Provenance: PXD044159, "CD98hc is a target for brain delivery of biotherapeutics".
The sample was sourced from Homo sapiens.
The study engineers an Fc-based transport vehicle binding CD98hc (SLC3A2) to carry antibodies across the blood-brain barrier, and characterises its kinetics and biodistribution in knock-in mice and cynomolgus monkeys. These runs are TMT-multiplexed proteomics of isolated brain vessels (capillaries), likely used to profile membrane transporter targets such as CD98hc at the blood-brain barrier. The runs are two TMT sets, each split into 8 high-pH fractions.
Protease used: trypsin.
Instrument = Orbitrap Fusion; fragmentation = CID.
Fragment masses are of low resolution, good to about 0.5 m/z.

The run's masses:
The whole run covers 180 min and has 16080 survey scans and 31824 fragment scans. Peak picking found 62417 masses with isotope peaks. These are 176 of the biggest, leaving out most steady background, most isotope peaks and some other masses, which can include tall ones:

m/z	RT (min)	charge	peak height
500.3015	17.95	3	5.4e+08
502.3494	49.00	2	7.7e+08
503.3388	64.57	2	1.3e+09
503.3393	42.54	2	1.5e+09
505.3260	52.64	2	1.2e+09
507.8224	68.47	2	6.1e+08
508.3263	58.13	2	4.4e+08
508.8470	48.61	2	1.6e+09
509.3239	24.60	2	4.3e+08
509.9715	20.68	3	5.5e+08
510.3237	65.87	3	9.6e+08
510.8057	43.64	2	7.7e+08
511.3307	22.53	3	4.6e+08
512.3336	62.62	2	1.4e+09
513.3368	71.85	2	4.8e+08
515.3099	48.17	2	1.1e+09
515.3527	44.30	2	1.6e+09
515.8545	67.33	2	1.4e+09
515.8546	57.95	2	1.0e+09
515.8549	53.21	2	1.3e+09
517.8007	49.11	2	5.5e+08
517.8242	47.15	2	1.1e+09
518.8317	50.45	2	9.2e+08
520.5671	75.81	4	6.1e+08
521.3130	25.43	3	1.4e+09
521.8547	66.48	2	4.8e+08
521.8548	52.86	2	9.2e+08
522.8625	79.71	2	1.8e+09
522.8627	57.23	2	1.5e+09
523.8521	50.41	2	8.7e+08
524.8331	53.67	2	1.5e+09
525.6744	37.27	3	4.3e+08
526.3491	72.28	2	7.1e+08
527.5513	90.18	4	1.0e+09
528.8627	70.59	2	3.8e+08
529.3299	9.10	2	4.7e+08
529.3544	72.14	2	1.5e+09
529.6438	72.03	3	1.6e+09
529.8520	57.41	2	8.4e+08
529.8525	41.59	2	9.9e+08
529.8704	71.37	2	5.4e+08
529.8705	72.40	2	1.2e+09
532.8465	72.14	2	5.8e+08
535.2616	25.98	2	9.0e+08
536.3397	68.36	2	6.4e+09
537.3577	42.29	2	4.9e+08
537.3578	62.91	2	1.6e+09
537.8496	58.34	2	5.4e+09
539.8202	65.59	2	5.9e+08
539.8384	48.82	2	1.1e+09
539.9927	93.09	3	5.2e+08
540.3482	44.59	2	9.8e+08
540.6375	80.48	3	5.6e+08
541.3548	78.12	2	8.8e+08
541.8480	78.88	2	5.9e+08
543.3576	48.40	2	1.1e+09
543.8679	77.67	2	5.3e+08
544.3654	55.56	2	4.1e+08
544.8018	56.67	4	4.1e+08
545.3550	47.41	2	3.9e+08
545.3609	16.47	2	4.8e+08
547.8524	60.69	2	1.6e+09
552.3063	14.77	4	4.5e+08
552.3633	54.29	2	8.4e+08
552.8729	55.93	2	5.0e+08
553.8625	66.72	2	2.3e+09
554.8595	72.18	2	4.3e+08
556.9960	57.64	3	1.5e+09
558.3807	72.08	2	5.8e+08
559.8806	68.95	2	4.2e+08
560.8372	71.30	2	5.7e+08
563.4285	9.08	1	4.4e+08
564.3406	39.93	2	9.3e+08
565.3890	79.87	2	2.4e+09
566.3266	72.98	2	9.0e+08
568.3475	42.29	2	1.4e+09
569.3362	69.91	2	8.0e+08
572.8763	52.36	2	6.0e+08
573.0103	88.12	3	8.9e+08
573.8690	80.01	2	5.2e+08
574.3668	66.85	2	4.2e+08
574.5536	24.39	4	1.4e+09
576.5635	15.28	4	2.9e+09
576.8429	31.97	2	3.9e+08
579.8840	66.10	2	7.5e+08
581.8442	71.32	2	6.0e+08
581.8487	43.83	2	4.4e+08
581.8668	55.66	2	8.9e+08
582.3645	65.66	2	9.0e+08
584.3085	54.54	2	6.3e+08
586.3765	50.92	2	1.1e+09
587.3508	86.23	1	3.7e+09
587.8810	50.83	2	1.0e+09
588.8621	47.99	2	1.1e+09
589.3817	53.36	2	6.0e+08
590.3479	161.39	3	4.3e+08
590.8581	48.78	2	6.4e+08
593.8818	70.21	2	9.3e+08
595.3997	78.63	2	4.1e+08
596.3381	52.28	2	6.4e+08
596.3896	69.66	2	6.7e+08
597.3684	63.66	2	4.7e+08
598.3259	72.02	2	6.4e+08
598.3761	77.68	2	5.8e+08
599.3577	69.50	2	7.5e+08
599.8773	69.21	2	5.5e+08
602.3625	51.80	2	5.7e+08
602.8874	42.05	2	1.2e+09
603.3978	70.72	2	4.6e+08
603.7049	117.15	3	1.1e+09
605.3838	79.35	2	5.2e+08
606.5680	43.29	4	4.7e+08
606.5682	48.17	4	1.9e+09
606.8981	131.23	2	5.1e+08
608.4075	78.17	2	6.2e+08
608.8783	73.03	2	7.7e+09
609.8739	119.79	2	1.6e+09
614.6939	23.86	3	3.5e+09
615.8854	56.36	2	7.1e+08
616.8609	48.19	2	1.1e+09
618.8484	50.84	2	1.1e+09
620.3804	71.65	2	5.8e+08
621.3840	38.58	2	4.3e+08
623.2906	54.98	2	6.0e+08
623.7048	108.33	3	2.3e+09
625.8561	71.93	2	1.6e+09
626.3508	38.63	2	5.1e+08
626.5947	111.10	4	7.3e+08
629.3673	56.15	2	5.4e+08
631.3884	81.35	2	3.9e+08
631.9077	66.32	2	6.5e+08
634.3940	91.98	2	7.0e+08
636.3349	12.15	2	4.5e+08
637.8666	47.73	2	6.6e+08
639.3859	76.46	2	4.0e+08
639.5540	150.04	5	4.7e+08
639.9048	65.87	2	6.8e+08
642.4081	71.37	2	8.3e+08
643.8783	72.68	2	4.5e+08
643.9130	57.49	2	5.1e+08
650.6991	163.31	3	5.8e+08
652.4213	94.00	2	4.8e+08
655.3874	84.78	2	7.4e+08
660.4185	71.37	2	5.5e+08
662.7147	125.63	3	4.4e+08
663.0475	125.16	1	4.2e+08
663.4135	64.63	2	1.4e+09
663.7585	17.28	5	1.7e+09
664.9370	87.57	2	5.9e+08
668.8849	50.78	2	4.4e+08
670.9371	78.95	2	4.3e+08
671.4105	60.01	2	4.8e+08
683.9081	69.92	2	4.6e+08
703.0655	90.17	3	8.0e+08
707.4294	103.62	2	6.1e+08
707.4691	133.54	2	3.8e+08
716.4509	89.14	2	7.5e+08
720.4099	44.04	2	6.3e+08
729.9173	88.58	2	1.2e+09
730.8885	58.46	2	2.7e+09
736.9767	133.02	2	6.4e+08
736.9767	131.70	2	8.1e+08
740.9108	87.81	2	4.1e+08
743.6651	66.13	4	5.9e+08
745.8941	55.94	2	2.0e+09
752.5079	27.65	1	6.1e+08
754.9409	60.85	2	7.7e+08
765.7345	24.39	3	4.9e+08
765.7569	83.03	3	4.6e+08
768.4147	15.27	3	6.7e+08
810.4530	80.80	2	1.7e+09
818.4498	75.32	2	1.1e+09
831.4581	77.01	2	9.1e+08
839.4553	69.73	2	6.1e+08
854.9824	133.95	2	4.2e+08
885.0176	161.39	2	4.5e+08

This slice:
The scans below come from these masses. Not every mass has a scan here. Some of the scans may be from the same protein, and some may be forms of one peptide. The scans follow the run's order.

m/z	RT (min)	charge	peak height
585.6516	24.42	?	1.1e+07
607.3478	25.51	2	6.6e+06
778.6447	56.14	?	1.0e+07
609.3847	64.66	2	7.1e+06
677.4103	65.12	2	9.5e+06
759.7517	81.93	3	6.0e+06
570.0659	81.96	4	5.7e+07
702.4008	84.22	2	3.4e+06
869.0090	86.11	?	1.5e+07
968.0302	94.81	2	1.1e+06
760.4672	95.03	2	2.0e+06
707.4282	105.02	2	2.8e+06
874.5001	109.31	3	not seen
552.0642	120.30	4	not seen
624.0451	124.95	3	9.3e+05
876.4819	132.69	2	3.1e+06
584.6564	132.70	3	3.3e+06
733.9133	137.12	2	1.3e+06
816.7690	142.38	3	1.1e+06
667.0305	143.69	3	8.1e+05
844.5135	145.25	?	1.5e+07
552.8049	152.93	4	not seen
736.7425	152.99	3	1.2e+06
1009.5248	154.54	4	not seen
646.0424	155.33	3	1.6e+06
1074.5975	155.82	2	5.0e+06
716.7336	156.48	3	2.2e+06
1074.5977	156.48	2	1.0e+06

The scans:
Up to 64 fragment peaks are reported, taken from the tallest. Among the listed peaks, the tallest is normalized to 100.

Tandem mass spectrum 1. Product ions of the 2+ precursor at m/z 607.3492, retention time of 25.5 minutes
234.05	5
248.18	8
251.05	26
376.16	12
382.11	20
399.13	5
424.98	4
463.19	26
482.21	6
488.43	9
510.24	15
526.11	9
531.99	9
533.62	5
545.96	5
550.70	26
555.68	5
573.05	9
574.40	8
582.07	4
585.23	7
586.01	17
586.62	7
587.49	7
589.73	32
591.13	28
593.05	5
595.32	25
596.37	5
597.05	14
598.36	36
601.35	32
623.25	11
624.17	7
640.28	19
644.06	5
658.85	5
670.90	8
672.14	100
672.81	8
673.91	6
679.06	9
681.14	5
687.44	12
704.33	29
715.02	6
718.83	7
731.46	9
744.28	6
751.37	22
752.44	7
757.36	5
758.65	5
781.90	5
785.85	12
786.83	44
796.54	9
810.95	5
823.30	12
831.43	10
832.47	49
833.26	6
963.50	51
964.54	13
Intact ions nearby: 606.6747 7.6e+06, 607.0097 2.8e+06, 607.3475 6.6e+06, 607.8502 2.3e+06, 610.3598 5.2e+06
Peak identities:
963.50: y6
832.47: y5
598.36: prec-H2O(2+)
704.33: y4
463.19: y2
251.05: b2
550.70: y7(2+)
751.37: b6
382.11: b3
510.24: b4
964.54: y6 M+1
376.16: y1
623.25: b5
752.44: b6 M+1
234.05: b2-NH3
Best hit: LHMQLQSK(tmt)
Estimated confidence: 0.99
Could also be: none
Protein: Beta-soluble NSF attachment protein (NAPB, Q9H115)

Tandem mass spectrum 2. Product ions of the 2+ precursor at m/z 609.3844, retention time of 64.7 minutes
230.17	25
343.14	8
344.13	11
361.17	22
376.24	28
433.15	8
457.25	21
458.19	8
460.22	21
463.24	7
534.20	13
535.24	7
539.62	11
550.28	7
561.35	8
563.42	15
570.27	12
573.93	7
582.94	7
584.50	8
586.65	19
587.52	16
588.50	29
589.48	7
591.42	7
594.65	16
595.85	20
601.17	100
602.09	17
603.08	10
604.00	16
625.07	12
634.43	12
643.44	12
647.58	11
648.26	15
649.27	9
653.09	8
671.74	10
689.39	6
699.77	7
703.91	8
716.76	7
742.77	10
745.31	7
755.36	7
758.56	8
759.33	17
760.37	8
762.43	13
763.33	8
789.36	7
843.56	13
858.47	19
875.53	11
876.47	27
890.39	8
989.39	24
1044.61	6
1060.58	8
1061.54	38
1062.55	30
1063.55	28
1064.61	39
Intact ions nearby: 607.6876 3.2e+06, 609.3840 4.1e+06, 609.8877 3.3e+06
Peak identities:
601.17: prec-NH3(2+)
376.24: y1
457.25: b2
858.47: y6-NH3
648.26: y4
534.20: y3
570.27: b3
875.53: y6
343.14: b1
458.19: b2 M+1
463.24: y2
755.36: b5
Best hit: (tmt)-LNLNASK(tmt)
Estimated confidence: 0.80
Could also be: none of these (prob. 0.20)
Protein: Protein AMN1 homolog (AMN1, Q8IY45), if the peptide is right

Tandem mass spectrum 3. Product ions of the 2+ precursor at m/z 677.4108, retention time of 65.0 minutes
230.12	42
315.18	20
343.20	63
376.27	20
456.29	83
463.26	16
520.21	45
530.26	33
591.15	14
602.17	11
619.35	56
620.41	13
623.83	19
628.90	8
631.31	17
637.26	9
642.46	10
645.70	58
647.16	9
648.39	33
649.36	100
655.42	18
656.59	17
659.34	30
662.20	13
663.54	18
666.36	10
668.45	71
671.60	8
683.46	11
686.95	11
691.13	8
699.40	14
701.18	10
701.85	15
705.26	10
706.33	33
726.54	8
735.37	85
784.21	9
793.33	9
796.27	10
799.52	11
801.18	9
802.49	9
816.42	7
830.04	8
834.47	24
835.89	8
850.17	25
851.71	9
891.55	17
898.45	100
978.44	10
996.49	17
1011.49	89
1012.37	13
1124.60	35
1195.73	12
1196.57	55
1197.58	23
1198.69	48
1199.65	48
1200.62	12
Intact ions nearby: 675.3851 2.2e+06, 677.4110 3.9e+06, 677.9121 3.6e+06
Peak identities:
898.45: y6
1011.49: y7
735.37: y5
456.29: b2
668.45: prec-H2O(2+)
343.20: b1
619.35: b3
520.21: y3
706.33: b4
648.39: y4
834.47: b5
315.18: a1
376.27: y1
631.31: y4-NH3
891.55: b6
463.26: y2
620.41: b3 M+1
1012.37: y7 M+1
978.44: b7
816.42: b5-H2O
Best hit: (tmt)-LLYSQGSK(tmt)
Estimated confidence: 0.99
Could also be: none
Protein: Prostaglandin-H2 D-isomerase (PTGDS, P41222)

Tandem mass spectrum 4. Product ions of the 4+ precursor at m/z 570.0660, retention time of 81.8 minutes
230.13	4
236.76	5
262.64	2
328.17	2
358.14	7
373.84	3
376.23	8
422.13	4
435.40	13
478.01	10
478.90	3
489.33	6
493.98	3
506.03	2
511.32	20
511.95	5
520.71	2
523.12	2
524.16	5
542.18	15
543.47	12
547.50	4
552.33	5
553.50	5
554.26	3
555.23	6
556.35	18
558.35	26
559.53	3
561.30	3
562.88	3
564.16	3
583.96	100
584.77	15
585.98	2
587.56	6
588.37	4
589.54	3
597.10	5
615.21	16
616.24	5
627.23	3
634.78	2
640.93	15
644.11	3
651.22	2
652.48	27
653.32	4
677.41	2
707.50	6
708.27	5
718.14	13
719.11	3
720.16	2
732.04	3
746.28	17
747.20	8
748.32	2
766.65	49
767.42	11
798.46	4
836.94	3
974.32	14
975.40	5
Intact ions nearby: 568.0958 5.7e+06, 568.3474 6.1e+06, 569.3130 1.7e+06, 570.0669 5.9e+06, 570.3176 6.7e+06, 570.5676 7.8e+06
Peak identities:
583.96: y8(2+)
766.65: y11(2+)
652.48: y9(2+)
511.32: y11(3+)
556.35: b7(2+)
746.28: b4
615.21: b3
640.93: y14(3+)
974.32: b6
435.40: y9(3+)
718.14: y10(2+)
478.01: y6(2+)
376.23: y1
747.20: b4 M+1
358.14: b1
489.33: y2
616.24: b3 M+1
975.40: b6 M+1
798.46: y5
Best hit: (tmt)-QPC(cam)MPMHPDRPLVIK(tmt)
Estimated confidence: 0.99
Could also be: none
Protein: Signal transducer and activator of transcription 3 (STAT3, P40763)

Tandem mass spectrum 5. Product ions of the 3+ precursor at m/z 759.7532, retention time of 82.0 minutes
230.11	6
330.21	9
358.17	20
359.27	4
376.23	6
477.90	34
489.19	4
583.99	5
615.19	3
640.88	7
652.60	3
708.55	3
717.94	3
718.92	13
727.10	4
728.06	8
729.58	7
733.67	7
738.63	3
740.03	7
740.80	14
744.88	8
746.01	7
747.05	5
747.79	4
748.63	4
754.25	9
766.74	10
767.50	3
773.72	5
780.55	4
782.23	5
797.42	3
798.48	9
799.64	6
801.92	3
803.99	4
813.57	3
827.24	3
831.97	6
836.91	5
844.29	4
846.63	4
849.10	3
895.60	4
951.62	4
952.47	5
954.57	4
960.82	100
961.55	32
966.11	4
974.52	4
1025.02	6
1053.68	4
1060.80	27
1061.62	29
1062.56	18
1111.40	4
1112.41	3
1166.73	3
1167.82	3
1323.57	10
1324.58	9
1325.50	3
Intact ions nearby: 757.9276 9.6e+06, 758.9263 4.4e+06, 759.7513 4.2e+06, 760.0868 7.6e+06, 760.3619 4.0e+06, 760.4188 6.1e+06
The same neutral mass as scan 4, at another charge and at about the same time. The peaks in common include that scan's y1, y2, y5, y6(2+), y8(2+), y9(2+), y10(2+) and y11(2+).
Peak identities:
960.82: y14(2+)
477.90: y6(2+)
358.17: b1
740.80: b10(2+)
1323.57: b9
766.74: y11(2+)
330.21: a1
798.48: y5
1324.58: b9 M+1
831.97: y12(2+)
799.64: y5 M+1
376.23: y1
583.99: y8(2+)
489.19: y2
1111.40: b7
974.52: b6
954.57: y6
615.19: b3
1112.41: b7 M+1
717.94: y10(2+)
1166.73: y8
652.60: y9(2+)
Best hit: (tmt)-QPC(cam)MPMHPDRPLVIK(tmt)
Estimated confidence: 0.99
Could also be: none
Protein: Signal transducer and activator of transcription 3 (STAT3, P40763)

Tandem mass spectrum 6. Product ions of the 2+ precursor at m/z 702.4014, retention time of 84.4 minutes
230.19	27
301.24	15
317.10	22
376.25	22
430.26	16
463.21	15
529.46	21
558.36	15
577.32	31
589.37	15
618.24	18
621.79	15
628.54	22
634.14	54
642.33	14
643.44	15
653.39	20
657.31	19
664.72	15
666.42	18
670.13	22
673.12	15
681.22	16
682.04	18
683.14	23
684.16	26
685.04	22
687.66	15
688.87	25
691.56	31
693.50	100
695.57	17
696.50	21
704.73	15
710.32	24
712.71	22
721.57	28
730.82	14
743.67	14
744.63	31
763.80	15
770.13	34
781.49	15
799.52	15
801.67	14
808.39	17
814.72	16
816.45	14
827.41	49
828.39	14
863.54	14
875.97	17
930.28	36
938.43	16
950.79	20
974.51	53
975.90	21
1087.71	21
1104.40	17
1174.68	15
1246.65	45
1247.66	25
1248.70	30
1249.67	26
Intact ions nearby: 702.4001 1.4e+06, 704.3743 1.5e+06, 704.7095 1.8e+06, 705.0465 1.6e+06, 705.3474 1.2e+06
Peak identities:
693.50: prec-H2O(2+)
634.14: b4
974.51: y7
827.41: y6
770.13: y5
577.32: b3
721.57: b5
376.25: y1
317.10: b1
1087.71: y8
430.26: b2
463.21: y2
828.39: y6 M+1
Best hit: (tmt)-SLFGSGYSK(tmt)
Estimated confidence: 0.99
Could also be: none
Protein: Kinesin-like protein KIF1B (KIF1B, O60333)

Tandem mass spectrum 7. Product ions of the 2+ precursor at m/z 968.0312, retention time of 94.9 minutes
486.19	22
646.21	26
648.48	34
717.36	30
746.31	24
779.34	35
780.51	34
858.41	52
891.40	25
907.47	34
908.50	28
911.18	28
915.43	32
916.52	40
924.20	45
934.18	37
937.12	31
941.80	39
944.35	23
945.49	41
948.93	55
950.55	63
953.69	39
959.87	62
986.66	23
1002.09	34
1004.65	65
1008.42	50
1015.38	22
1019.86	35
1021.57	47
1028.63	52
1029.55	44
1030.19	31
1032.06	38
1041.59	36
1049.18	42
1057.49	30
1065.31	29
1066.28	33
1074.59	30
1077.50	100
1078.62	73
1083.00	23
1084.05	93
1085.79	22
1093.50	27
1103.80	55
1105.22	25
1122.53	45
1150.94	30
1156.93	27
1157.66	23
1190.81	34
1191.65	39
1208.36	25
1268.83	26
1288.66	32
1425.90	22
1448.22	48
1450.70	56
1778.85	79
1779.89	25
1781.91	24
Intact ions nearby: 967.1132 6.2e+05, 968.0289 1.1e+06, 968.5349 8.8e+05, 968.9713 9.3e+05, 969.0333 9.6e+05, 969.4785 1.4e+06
Peak identities:
1077.50: y8
1078.62: y8 M+1
1028.63: b8
858.41: b6
779.34: y5
648.48: y4
907.47: y6
1190.81: y9
915.43: b7
717.36: a5
646.21: b4
486.19: b3
Best hit: (tmt)-AGQC(cam)VIGLQMGTNK(tmt)
Estimated confidence: 0.99
Could also be: none
Protein: Calponin-2 (CNN2, Q99439)

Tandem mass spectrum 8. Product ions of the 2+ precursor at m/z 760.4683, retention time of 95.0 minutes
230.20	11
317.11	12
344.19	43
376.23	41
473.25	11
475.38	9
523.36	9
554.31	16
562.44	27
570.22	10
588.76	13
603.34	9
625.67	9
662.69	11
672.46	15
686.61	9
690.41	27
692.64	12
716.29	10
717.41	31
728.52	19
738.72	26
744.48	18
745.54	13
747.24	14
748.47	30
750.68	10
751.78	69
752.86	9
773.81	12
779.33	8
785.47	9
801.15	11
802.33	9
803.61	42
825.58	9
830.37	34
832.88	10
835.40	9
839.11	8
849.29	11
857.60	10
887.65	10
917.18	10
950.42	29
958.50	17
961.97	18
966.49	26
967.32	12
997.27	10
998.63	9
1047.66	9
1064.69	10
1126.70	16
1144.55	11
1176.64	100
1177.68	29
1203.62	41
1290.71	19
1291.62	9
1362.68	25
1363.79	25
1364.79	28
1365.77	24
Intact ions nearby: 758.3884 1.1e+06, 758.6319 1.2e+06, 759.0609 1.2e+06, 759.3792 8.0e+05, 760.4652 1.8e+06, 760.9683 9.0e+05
Peak identities:
1176.64: y8
751.78: prec-H2O(2+)
344.19: b1
803.61: y5
376.23: y1
830.37: b5
717.41: b4
1177.68: y8 M+1
562.44: y3
690.41: y4
966.49: y6
958.50: b6
554.31: b3
1126.70: b8-H2O
967.32: y6 M+1
1144.55: b8
475.38: y2
785.47: y5-H2O
Best hit: (tmt)-NPLYLQSVK(tmt)
Estimated confidence: 0.99
Could also be: none
Protein: Regulator of G-protein signaling 3 (RGS3, P49796)

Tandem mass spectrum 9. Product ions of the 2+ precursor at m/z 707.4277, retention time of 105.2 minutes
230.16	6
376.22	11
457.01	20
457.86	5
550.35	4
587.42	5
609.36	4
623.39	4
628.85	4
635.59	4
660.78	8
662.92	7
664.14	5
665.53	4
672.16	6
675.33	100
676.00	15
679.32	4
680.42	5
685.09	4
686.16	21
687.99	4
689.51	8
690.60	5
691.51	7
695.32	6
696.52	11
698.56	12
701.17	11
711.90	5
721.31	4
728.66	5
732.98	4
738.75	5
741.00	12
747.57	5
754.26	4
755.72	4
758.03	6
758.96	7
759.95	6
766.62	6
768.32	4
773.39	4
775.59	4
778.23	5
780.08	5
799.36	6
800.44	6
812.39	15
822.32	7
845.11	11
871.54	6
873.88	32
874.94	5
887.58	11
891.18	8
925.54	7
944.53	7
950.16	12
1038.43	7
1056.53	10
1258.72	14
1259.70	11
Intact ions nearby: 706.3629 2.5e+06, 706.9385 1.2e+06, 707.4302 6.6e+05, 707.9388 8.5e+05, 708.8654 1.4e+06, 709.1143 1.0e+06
Peak identities: -
Best hit: no reliable match

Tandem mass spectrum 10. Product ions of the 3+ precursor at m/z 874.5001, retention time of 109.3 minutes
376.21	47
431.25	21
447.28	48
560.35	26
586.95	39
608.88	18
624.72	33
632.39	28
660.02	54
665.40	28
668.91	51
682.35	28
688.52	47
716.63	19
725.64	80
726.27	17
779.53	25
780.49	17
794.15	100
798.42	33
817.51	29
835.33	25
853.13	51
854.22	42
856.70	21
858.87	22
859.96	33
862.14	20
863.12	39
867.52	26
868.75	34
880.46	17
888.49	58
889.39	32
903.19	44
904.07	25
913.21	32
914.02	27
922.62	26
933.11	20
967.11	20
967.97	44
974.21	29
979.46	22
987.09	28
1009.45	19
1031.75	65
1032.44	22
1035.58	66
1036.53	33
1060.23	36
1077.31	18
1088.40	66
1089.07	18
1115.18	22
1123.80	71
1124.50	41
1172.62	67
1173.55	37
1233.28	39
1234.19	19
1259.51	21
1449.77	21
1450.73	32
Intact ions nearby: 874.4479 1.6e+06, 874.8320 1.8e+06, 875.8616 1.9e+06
Peak identities:
794.15: b13(2+)
725.64: b12(2+)
1123.80: b19(2+)
1172.62: y8
1035.58: y7
1088.40: b18(2+)
1031.75: b17(2+)
888.49: y6
660.02: b11-H2O(2+)
668.91: b11(2+)
447.28: y2
688.52: y4
376.21: y1
903.19: b15(2+)
967.97: b16(2+)
586.95: y8(2+)
1173.55: y8 M+1
868.75: prec-H2O(3+)
798.42: b6
889.39: y6 M+1
817.51: y5
867.52: b14(2+)
560.35: y3
1449.77: b12
608.88: y14(3+)
Best hit: (tmt)-TGPVTLHTQTAIHFAEQIAK(tmt)
Estimated confidence: 0.99
Could also be: none
Protein: RNA 3'-terminal phosphate cyclase (RTCA, O00442)

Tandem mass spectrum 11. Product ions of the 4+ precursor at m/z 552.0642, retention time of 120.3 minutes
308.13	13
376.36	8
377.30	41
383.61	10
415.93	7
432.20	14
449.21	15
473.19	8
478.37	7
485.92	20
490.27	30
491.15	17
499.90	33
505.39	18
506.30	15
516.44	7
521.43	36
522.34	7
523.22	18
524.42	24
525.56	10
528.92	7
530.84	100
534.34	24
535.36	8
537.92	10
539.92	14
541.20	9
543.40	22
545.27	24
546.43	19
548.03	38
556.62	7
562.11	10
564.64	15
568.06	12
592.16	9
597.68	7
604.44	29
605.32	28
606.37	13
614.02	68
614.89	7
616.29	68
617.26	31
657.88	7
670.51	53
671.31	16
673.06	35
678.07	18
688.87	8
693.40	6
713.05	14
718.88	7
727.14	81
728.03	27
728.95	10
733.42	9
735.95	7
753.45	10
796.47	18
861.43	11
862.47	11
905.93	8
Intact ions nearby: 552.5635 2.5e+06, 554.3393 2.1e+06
Peak identities:
530.84: b11(3+)
727.14: b10(2+)
614.02: b8(2+)
616.29: y5
670.51: b9(2+)
377.30: y6(2+)
548.03: y9(2+)
673.06: y11(2+)
499.90: b6(2+)
617.26: y5 M+1
490.27: y8(2+)
604.44: y10(2+)
545.27: y4
432.20: y3
861.43: b5
753.45: y6
733.42: b4
478.37: a2
Best hit: (tmt)-YLVQQHLDLLHALQER
Estimated confidence: 0.99
Could also be: none
Protein: Rho guanine nucleotide exchange factor 33 (ARHGEF33, A8MVX0)

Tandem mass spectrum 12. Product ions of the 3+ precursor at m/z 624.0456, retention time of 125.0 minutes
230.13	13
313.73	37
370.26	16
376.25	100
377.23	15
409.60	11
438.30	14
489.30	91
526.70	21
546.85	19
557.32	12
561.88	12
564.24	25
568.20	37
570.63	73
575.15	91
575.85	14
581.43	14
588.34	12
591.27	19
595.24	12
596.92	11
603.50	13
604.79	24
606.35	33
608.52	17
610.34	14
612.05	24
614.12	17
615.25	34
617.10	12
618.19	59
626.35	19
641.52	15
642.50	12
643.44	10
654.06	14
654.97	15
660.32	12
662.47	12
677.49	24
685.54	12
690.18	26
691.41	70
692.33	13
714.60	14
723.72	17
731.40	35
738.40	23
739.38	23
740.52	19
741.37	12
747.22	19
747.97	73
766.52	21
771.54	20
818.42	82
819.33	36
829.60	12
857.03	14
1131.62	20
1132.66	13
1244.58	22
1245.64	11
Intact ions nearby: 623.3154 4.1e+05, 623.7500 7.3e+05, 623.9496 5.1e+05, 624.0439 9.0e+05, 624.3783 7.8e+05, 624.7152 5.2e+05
Peak identities:
376.25: y1
489.30: y2
818.42: b6
570.63: y8(2+)
747.97: b12(2+)
691.41: b11(2+)
618.19: prec-H2O(3+)
313.73: y3(2+)
819.33: b6 M+1
731.40: b5
606.35: y9(2+)
739.38: y4
1244.58: b10
526.70: y7(2+)
1131.62: b9
771.54: y12(2+)
626.35: y3
370.26: y4(2+)
377.23: y1 M+1
641.52: y10(2+)
1132.66: b9 M+1
557.32: b9-H2O(2+)
660.32: b4
1245.64: b10 M+1
409.60: b6(2+)
596.92: y9-H2O(2+)
Best hit: (tmt)-VLFAASPSELHLK(tmt)
Estimated confidence: 0.99
Could also be: none
Protein: RNA 3'-terminal phosphate cyclase (RTCA, O00442)

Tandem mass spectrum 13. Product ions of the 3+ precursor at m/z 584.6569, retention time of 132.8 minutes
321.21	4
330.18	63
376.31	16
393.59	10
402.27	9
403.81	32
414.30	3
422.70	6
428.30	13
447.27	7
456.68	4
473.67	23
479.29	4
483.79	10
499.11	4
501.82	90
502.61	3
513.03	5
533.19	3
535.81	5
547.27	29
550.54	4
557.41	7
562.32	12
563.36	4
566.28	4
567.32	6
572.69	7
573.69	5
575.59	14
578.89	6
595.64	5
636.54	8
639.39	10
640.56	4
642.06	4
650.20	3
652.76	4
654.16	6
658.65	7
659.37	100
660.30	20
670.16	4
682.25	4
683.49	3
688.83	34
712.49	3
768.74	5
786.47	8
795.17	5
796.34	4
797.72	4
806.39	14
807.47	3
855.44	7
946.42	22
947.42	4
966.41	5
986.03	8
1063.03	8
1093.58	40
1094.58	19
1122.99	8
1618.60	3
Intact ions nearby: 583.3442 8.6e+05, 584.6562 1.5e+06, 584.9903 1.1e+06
Peak identities:
659.37: y4
330.18: y4(2+)
1093.58: b7
688.83: b10(2+)
403.81: y5(2+)
547.27: b7(2+)
473.67: b6(2+)
946.42: b6
660.30: y4 M+1
1094.58: b7 M+1
376.31: y1
806.39: y5
562.32: y3
393.59: b5(2+)
639.39: b4
483.79: y6(2+)
786.47: b5
557.41: y7(2+)
447.27: y2
966.41: y6
947.42: b6 M+1
563.36: y3 M+1
640.56: b4 M+1
807.47: y5 M+1
414.30: b2
Best hit: (tmt)-AIPQFC(cam)FPDAK(tmt)
Estimated confidence: 0.99
Could also be: none
Protein: DENN domain-containing protein 2A (DENND2A, Q9ULE3) (or a close relative)

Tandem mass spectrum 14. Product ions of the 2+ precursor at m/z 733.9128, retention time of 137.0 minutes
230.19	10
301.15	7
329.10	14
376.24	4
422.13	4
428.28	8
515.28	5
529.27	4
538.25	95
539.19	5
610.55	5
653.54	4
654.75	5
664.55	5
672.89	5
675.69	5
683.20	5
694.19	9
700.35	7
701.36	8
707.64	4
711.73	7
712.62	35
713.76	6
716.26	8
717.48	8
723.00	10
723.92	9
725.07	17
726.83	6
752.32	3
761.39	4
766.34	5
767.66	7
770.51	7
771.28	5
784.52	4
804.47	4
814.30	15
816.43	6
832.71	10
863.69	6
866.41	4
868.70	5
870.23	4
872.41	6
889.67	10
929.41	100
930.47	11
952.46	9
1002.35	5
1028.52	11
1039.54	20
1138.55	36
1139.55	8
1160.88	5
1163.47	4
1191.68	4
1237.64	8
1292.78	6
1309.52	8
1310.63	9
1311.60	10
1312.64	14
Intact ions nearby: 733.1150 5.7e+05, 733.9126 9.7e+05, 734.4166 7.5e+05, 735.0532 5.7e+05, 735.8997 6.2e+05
Peak identities:
929.41: b6
538.25: y4
1138.55: y9
1039.54: y8
725.07: prec-H2O(2+)
329.10: b1
930.47: b6 M+1
1028.52: b7
952.46: y7
1139.55: y9 M+1
428.28: b2
701.36: b4
301.15: a1
1292.78: b9
539.19: y4 M+1
766.34: y6
515.28: b3
1191.68: b8
422.13: y3-NH3
Best hit: (tmt)-VVSWIDVYTR
Estimated confidence: 0.99
Could also be: none
Protein: Vascular endothelial growth factor B (VEGFB, P49765)

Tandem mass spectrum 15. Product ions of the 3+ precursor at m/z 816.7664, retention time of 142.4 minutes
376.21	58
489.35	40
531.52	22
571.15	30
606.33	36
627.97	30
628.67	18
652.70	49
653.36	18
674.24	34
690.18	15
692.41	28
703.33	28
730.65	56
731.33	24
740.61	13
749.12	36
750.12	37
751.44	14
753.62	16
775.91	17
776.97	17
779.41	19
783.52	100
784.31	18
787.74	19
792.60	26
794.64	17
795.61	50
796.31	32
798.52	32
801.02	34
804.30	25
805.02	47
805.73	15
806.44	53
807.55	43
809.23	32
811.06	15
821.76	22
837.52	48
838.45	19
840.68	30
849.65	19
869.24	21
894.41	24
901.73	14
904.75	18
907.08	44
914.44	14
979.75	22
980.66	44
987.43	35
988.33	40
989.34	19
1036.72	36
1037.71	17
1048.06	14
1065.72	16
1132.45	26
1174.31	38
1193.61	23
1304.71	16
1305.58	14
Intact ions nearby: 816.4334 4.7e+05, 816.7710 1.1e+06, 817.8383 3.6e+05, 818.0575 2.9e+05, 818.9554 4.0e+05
Peak identities:
376.21: y1
837.52: y5
489.35: y2
1036.72: b15(2+)
749.12: b10(2+)
627.97: b8(2+)
571.15: b7(2+)
692.41: b9(2+)
1193.61: y8
838.45: y5 M+1
849.65: b12(2+)
690.18: b4
805.73: b11(2+)
Best hit: (tmt)-SMQNWHQLENLSNFIK(tmt) picked at isotope +1
Estimated confidence: 0.45
Could also be: (tmt)-SMQNWHQLENLSN(deam)FIK(tmt) (prob. 0.20); (tmt)-SMQNWHQLEN(deam)LSNFIK(tmt) (prob. 0.20); none of these (prob. 0.15)
Protein: Calponin-2 (CNN2, Q99439)

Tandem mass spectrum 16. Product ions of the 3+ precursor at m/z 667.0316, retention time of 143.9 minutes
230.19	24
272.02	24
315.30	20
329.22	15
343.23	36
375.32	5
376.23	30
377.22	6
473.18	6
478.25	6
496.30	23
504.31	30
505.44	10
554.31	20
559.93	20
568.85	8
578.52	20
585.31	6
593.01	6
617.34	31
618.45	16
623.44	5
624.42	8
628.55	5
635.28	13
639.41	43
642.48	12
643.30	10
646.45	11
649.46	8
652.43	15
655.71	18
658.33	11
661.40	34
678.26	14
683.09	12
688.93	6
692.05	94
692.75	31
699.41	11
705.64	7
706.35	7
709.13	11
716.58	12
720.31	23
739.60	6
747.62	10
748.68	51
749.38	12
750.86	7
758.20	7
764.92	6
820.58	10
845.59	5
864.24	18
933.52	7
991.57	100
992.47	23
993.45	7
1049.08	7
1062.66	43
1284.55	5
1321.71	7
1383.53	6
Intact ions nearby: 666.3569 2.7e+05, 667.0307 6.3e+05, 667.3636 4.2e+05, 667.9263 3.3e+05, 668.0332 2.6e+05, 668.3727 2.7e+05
Peak identities:
692.05: b8(2+)
748.68: b9(2+)
343.23: b1
661.40: prec-H2O(3+)
617.34: y3
376.23: y1
504.31: y2
315.30: a1
578.52: b6(2+)
618.45: y3 M+1
642.48: b7(2+)
683.09: b8-H2O(2+)
716.58: y4
699.41: y4-NH3
505.44: y2 M+1
747.62: y9(2+)
478.25: a2
377.22: y1 M+1
Best hit: (tmt)-LYC(cam)YYYQVLQK(tmt)
Estimated confidence: 0.99
Could also be: none
Protein: Protein O-glucosyltransferase 3 (POGLUT3, Q7Z4H8)

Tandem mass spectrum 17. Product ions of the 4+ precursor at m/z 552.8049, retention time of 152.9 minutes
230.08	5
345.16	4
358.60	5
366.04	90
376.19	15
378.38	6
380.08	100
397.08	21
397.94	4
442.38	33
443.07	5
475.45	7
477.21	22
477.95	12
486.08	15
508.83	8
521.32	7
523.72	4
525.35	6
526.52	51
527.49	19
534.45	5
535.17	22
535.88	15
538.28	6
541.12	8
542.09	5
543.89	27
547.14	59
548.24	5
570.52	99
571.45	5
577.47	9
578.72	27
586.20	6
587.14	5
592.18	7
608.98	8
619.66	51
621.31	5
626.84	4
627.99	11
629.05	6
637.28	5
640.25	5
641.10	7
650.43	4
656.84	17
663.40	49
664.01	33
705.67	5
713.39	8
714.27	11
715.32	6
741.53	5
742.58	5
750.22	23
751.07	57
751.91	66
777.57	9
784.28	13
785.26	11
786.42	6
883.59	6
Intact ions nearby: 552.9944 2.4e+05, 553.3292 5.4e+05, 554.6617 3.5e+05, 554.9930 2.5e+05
Peak identities:
570.52: y8(2+)
526.52: b7-H2O(2+) or y7(2+)
619.66: y9(2+) or b9-H2O(2+)
663.40: y10(2+)
578.72: b8(2+)
535.17: b7(2+)
376.19: y1
784.28: b4
777.57: y12-H2O(2+)
883.59: b5
637.28: b3
Best hit: (tmt)-FMEFVSVSVTHPELK(tmt)
Estimated confidence: 0.90
Could also be: none
Protein: Endoplasmic reticulum aminopeptidase 1 (ERAP1, Q9NZ08)

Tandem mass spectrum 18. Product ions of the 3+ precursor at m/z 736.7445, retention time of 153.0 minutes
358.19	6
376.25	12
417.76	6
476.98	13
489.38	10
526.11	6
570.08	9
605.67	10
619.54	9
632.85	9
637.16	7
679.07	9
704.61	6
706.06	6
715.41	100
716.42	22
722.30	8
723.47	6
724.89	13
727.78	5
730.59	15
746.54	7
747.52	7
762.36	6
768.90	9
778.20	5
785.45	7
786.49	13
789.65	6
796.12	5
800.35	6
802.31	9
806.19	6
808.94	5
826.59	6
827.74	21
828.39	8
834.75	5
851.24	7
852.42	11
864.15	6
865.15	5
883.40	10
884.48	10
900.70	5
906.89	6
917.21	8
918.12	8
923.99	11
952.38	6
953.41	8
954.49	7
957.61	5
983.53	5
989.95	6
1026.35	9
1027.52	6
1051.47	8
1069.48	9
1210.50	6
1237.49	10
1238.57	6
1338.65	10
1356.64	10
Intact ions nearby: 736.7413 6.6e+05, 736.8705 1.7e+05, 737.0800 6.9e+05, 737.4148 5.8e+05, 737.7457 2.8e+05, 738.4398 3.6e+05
Same neutral mass as scan 17, at another charge and at about the same time. Recurring here: that scan's b3, b5 and y1.
Peak identities:
715.41: y4
716.42: y4 M+1
786.49: y12(2+)
376.25: y1
852.42: y5
1356.64: b10
883.40: b5
489.38: y2
1338.65: b10-H2O
1069.48: b7
679.07: b10(2+)
619.54: b9-H2O(2+) or y9(2+)
1051.47: b7-H2O
953.41: y6 or b6-NH3
637.16: b3
952.38: b6-H2O
Best hit: (tmt)-FMEFVSVSVTHPELK(tmt)
Estimated confidence: 0.99
Could also be: none
Protein: Endoplasmic reticulum aminopeptidase 1 (ERAP1, Q9NZ08)

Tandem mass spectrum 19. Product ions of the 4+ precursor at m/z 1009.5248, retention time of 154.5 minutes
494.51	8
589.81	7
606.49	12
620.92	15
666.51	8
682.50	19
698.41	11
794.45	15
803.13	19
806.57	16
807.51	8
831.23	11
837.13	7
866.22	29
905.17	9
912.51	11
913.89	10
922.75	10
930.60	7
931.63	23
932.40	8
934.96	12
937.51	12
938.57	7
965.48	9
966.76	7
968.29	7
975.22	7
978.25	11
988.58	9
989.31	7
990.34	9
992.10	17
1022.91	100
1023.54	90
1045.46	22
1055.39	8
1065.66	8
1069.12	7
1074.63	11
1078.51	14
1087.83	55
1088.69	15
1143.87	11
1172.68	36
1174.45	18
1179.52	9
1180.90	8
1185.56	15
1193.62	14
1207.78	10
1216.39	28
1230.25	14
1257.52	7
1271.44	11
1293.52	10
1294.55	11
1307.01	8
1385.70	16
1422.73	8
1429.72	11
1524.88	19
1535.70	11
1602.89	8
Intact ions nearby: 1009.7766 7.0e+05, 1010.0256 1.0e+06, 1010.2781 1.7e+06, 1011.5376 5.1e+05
Peak identities:
1022.91: y16(2+)
1087.83: y17(2+)
1172.68: y19(2+)
1216.39: y20(2+)
1524.88: b25(2+)
682.50: y16(3+)
806.57: b5
1185.56: b20(2+)
937.51: b6
606.49: b3
1179.52: b8
1065.66: b7
1602.89: b26(2+)
494.51: y7(2+)
807.51: b5 M+1
938.57: b6 M+1
Best hit: (tmt)-NYVTVMQNNPLTSGLEPSPPQC(cam)DYIRPSLTGK(tmt)
Estimated confidence: 0.90
Could also be: none
Protein: SH2/SH3 adapter protein NCK1 (NCK1, P16333)

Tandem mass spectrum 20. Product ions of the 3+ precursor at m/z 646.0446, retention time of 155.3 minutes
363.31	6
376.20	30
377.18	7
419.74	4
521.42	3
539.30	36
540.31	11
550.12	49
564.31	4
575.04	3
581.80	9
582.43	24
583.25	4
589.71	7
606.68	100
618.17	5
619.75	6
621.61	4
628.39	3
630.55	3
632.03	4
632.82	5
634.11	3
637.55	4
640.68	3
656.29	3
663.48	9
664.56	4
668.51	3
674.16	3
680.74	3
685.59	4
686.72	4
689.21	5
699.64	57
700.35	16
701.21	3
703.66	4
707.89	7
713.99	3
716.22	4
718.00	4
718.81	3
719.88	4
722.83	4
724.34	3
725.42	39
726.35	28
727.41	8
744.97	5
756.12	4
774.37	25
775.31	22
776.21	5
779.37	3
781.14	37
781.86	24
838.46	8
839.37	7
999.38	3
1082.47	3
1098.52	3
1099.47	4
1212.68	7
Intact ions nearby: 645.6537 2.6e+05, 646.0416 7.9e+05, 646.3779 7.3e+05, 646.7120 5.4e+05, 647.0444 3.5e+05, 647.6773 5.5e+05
Peak identities:
606.68: b9(2+)
699.64: b10(2+)
550.12: b8(2+)
725.42: y3
781.14: b11(2+)
539.30: y2
376.20: y1
774.37: b5
540.31: y2 M+1
581.80: y7(2+)
838.46: y4
377.18: y1 M+1
564.31: b3
419.74: y4(2+)
1098.52: b8
Best hit: (tmt)-NGYPIPQVIWYK(tmt)
Estimated confidence: 0.99
Could also be: none
Protein: Cell surface glycoprotein MUC18 (MCAM, P43121)

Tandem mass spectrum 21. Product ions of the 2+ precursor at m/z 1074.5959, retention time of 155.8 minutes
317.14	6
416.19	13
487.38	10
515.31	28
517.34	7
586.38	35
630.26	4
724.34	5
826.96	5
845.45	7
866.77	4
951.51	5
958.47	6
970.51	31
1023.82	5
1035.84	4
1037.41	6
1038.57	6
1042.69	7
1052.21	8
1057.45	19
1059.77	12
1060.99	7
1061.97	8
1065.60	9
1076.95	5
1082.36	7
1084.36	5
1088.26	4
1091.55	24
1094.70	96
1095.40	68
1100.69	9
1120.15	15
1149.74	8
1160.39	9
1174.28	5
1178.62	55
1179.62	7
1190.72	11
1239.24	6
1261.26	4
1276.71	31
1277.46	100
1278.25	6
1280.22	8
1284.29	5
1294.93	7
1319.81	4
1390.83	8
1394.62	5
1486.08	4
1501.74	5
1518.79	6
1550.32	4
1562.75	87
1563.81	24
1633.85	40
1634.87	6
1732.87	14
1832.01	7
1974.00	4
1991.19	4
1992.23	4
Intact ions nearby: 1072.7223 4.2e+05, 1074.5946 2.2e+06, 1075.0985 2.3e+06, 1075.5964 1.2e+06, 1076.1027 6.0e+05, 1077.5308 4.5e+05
Peak identities:
1562.75: y15
1178.62: y11
1633.85: y16
586.38: b4
970.51: b8
515.31: b3
1563.81: y15 M+1
1732.87: y17
416.19: b2
487.38: a3
1065.60: prec-H2O(2+)
1832.01: y18
1634.87: y16 M+1
317.14: b1
951.51: y8
1394.62: y13
724.34: y6
1974.00: b18
Best hit: (tmt)-SVVAPATDGGLNLTSTFLR
Estimated confidence: 0.99
Could also be: none
Protein: Prostaglandin-H2 D-isomerase (PTGDS, P41222)

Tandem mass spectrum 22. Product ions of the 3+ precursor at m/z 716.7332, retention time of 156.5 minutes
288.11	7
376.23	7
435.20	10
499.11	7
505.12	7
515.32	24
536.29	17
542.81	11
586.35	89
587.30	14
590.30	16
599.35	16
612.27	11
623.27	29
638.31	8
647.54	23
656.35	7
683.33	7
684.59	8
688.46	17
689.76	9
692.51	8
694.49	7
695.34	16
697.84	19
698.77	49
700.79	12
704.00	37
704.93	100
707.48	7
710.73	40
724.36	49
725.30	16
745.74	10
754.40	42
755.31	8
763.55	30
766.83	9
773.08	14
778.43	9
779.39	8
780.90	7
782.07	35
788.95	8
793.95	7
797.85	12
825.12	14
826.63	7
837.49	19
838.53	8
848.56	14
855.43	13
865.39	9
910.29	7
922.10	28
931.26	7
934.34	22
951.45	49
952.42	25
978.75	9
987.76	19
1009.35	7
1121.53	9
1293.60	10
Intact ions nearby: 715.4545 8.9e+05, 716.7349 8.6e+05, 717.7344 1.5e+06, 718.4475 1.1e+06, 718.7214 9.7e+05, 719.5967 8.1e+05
Same neutral mass as scan 21, in a different charge state. The peaks in common include scan 21's b3, b4, y6 and y8.
Peak identities:
586.35: b4
724.36: y6
951.45: y8
754.40: b6
710.73: prec-H2O(3+)
704.00: b13-H2O(2+)
782.07: y15(2+)
763.55: b14(2+)
623.27: y5
922.10: b17-H2O(2+)
952.42: y8 M+1
515.32: b3
647.54: y12(2+) or b12-H2O(2+)
987.76: b18(2+)
697.84: y13(2+)
837.49: y7
536.29: y4
590.30: y11(2+) or b11-H2O(2+)
725.30: y6 M+1
599.35: b11(2+)
587.30: b4 M+1
848.56: b16-H2O(2+)
855.43: b7
542.81: b10(2+)
1293.60: y12
435.20: y3
978.75: b18-H2O(2+)
1121.53: y10
755.31: b6 M+1
838.53: y7 M+1
638.31: y12-H2O(2+)
288.11: y2
707.48: y6-NH3
656.35: b12(2+)
683.33: b5
931.26: b17(2+)
Best hit: (tmt)-SVVAPATDGGLNLTSTFLR
Estimated confidence: 0.99
Could also be: none
Protein: Prostaglandin-H2 D-isomerase (PTGDS, P41222)

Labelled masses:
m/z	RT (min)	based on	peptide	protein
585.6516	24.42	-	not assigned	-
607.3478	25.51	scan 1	LHMQLQSK(tmt)	NAPB
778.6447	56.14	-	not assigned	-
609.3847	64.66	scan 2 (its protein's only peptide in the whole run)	(tmt)-LNLNASK(tmt) (uncertain)	AMN1, if the peptide is right (rests on one peptide)
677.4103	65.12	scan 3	(tmt)-LLYSQGSK(tmt)	PTGDS
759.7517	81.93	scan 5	(tmt)-QPC(cam)MPMHPDRPLVIK(tmt)	STAT3
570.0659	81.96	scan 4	(tmt)-QPC(cam)MPMHPDRPLVIK(tmt)	STAT3
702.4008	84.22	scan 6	(tmt)-SLFGSGYSK(tmt)	KIF1B
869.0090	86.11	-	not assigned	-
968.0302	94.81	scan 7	(tmt)-AGQC(cam)VIGLQMGTNK(tmt)	CNN2
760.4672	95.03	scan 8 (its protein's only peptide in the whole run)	(tmt)-NPLYLQSVK(tmt)	RGS3 (rests on one peptide)
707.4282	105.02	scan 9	not assigned	-
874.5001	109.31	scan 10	(tmt)-TGPVTLHTQTAIHFAEQIAK(tmt)	RTCA
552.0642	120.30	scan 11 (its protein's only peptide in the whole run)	(tmt)-YLVQQHLDLLHALQER	ARHGEF33 (rests on one peptide)
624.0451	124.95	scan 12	(tmt)-VLFAASPSELHLK(tmt)	RTCA
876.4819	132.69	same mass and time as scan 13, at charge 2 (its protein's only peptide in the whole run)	(tmt)-AIPQFC(cam)FPDAK(tmt)	DENND2A (or a close relative) (rests on one peptide)
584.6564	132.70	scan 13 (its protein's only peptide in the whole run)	(tmt)-AIPQFC(cam)FPDAK(tmt)	DENND2A (or a close relative) (rests on one peptide)
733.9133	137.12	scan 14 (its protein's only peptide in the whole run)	(tmt)-VVSWIDVYTR	VEGFB (rests on one peptide)
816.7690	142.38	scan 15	(tmt)-SMQNWHQLENLSNFIK(tmt) picked at isotope +1 (modification uncertain)	CNN2
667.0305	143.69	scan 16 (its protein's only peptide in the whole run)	(tmt)-LYC(cam)YYYQVLQK(tmt)	POGLUT3 (rests on one peptide)
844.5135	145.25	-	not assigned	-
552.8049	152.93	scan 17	(tmt)-FMEFVSVSVTHPELK(tmt)	ERAP1
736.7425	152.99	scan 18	(tmt)-FMEFVSVSVTHPELK(tmt)	ERAP1
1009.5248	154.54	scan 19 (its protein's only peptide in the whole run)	(tmt)-NYVTVMQNNPLTSGLEPSPPQC(cam)DYIRPSLTGK(tmt)	NCK1 (rests on one peptide)
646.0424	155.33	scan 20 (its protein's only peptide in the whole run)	(tmt)-NGYPIPQVIWYK(tmt)	MCAM (rests on one peptide)
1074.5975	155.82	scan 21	(tmt)-SVVAPATDGGLNLTSTFLR	PTGDS
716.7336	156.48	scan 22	(tmt)-SVVAPATDGGLNLTSTFLR	PTGDS
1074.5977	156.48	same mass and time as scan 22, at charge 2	(tmt)-SVVAPATDGGLNLTSTFLR	PTGDS

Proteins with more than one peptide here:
- Scans 3, 21 and 22: 2 peptides of Prostaglandin-H2 D-isomerase (PTGDS, P41222). These scans cover residues 67-85 and 130-137 of its 190 residues.
- Scans 7 and 15: 2 peptides of Calponin-2 (CNN2, Q99439). These scans cover residues 78-93 and 161-174 of its 309 residues.
- Scans 10 and 12: 2 peptides of RNA 3'-terminal phosphate cyclase (RTCA, O00442). These scans cover residues 110-122 and 314-333 of its 366 residues.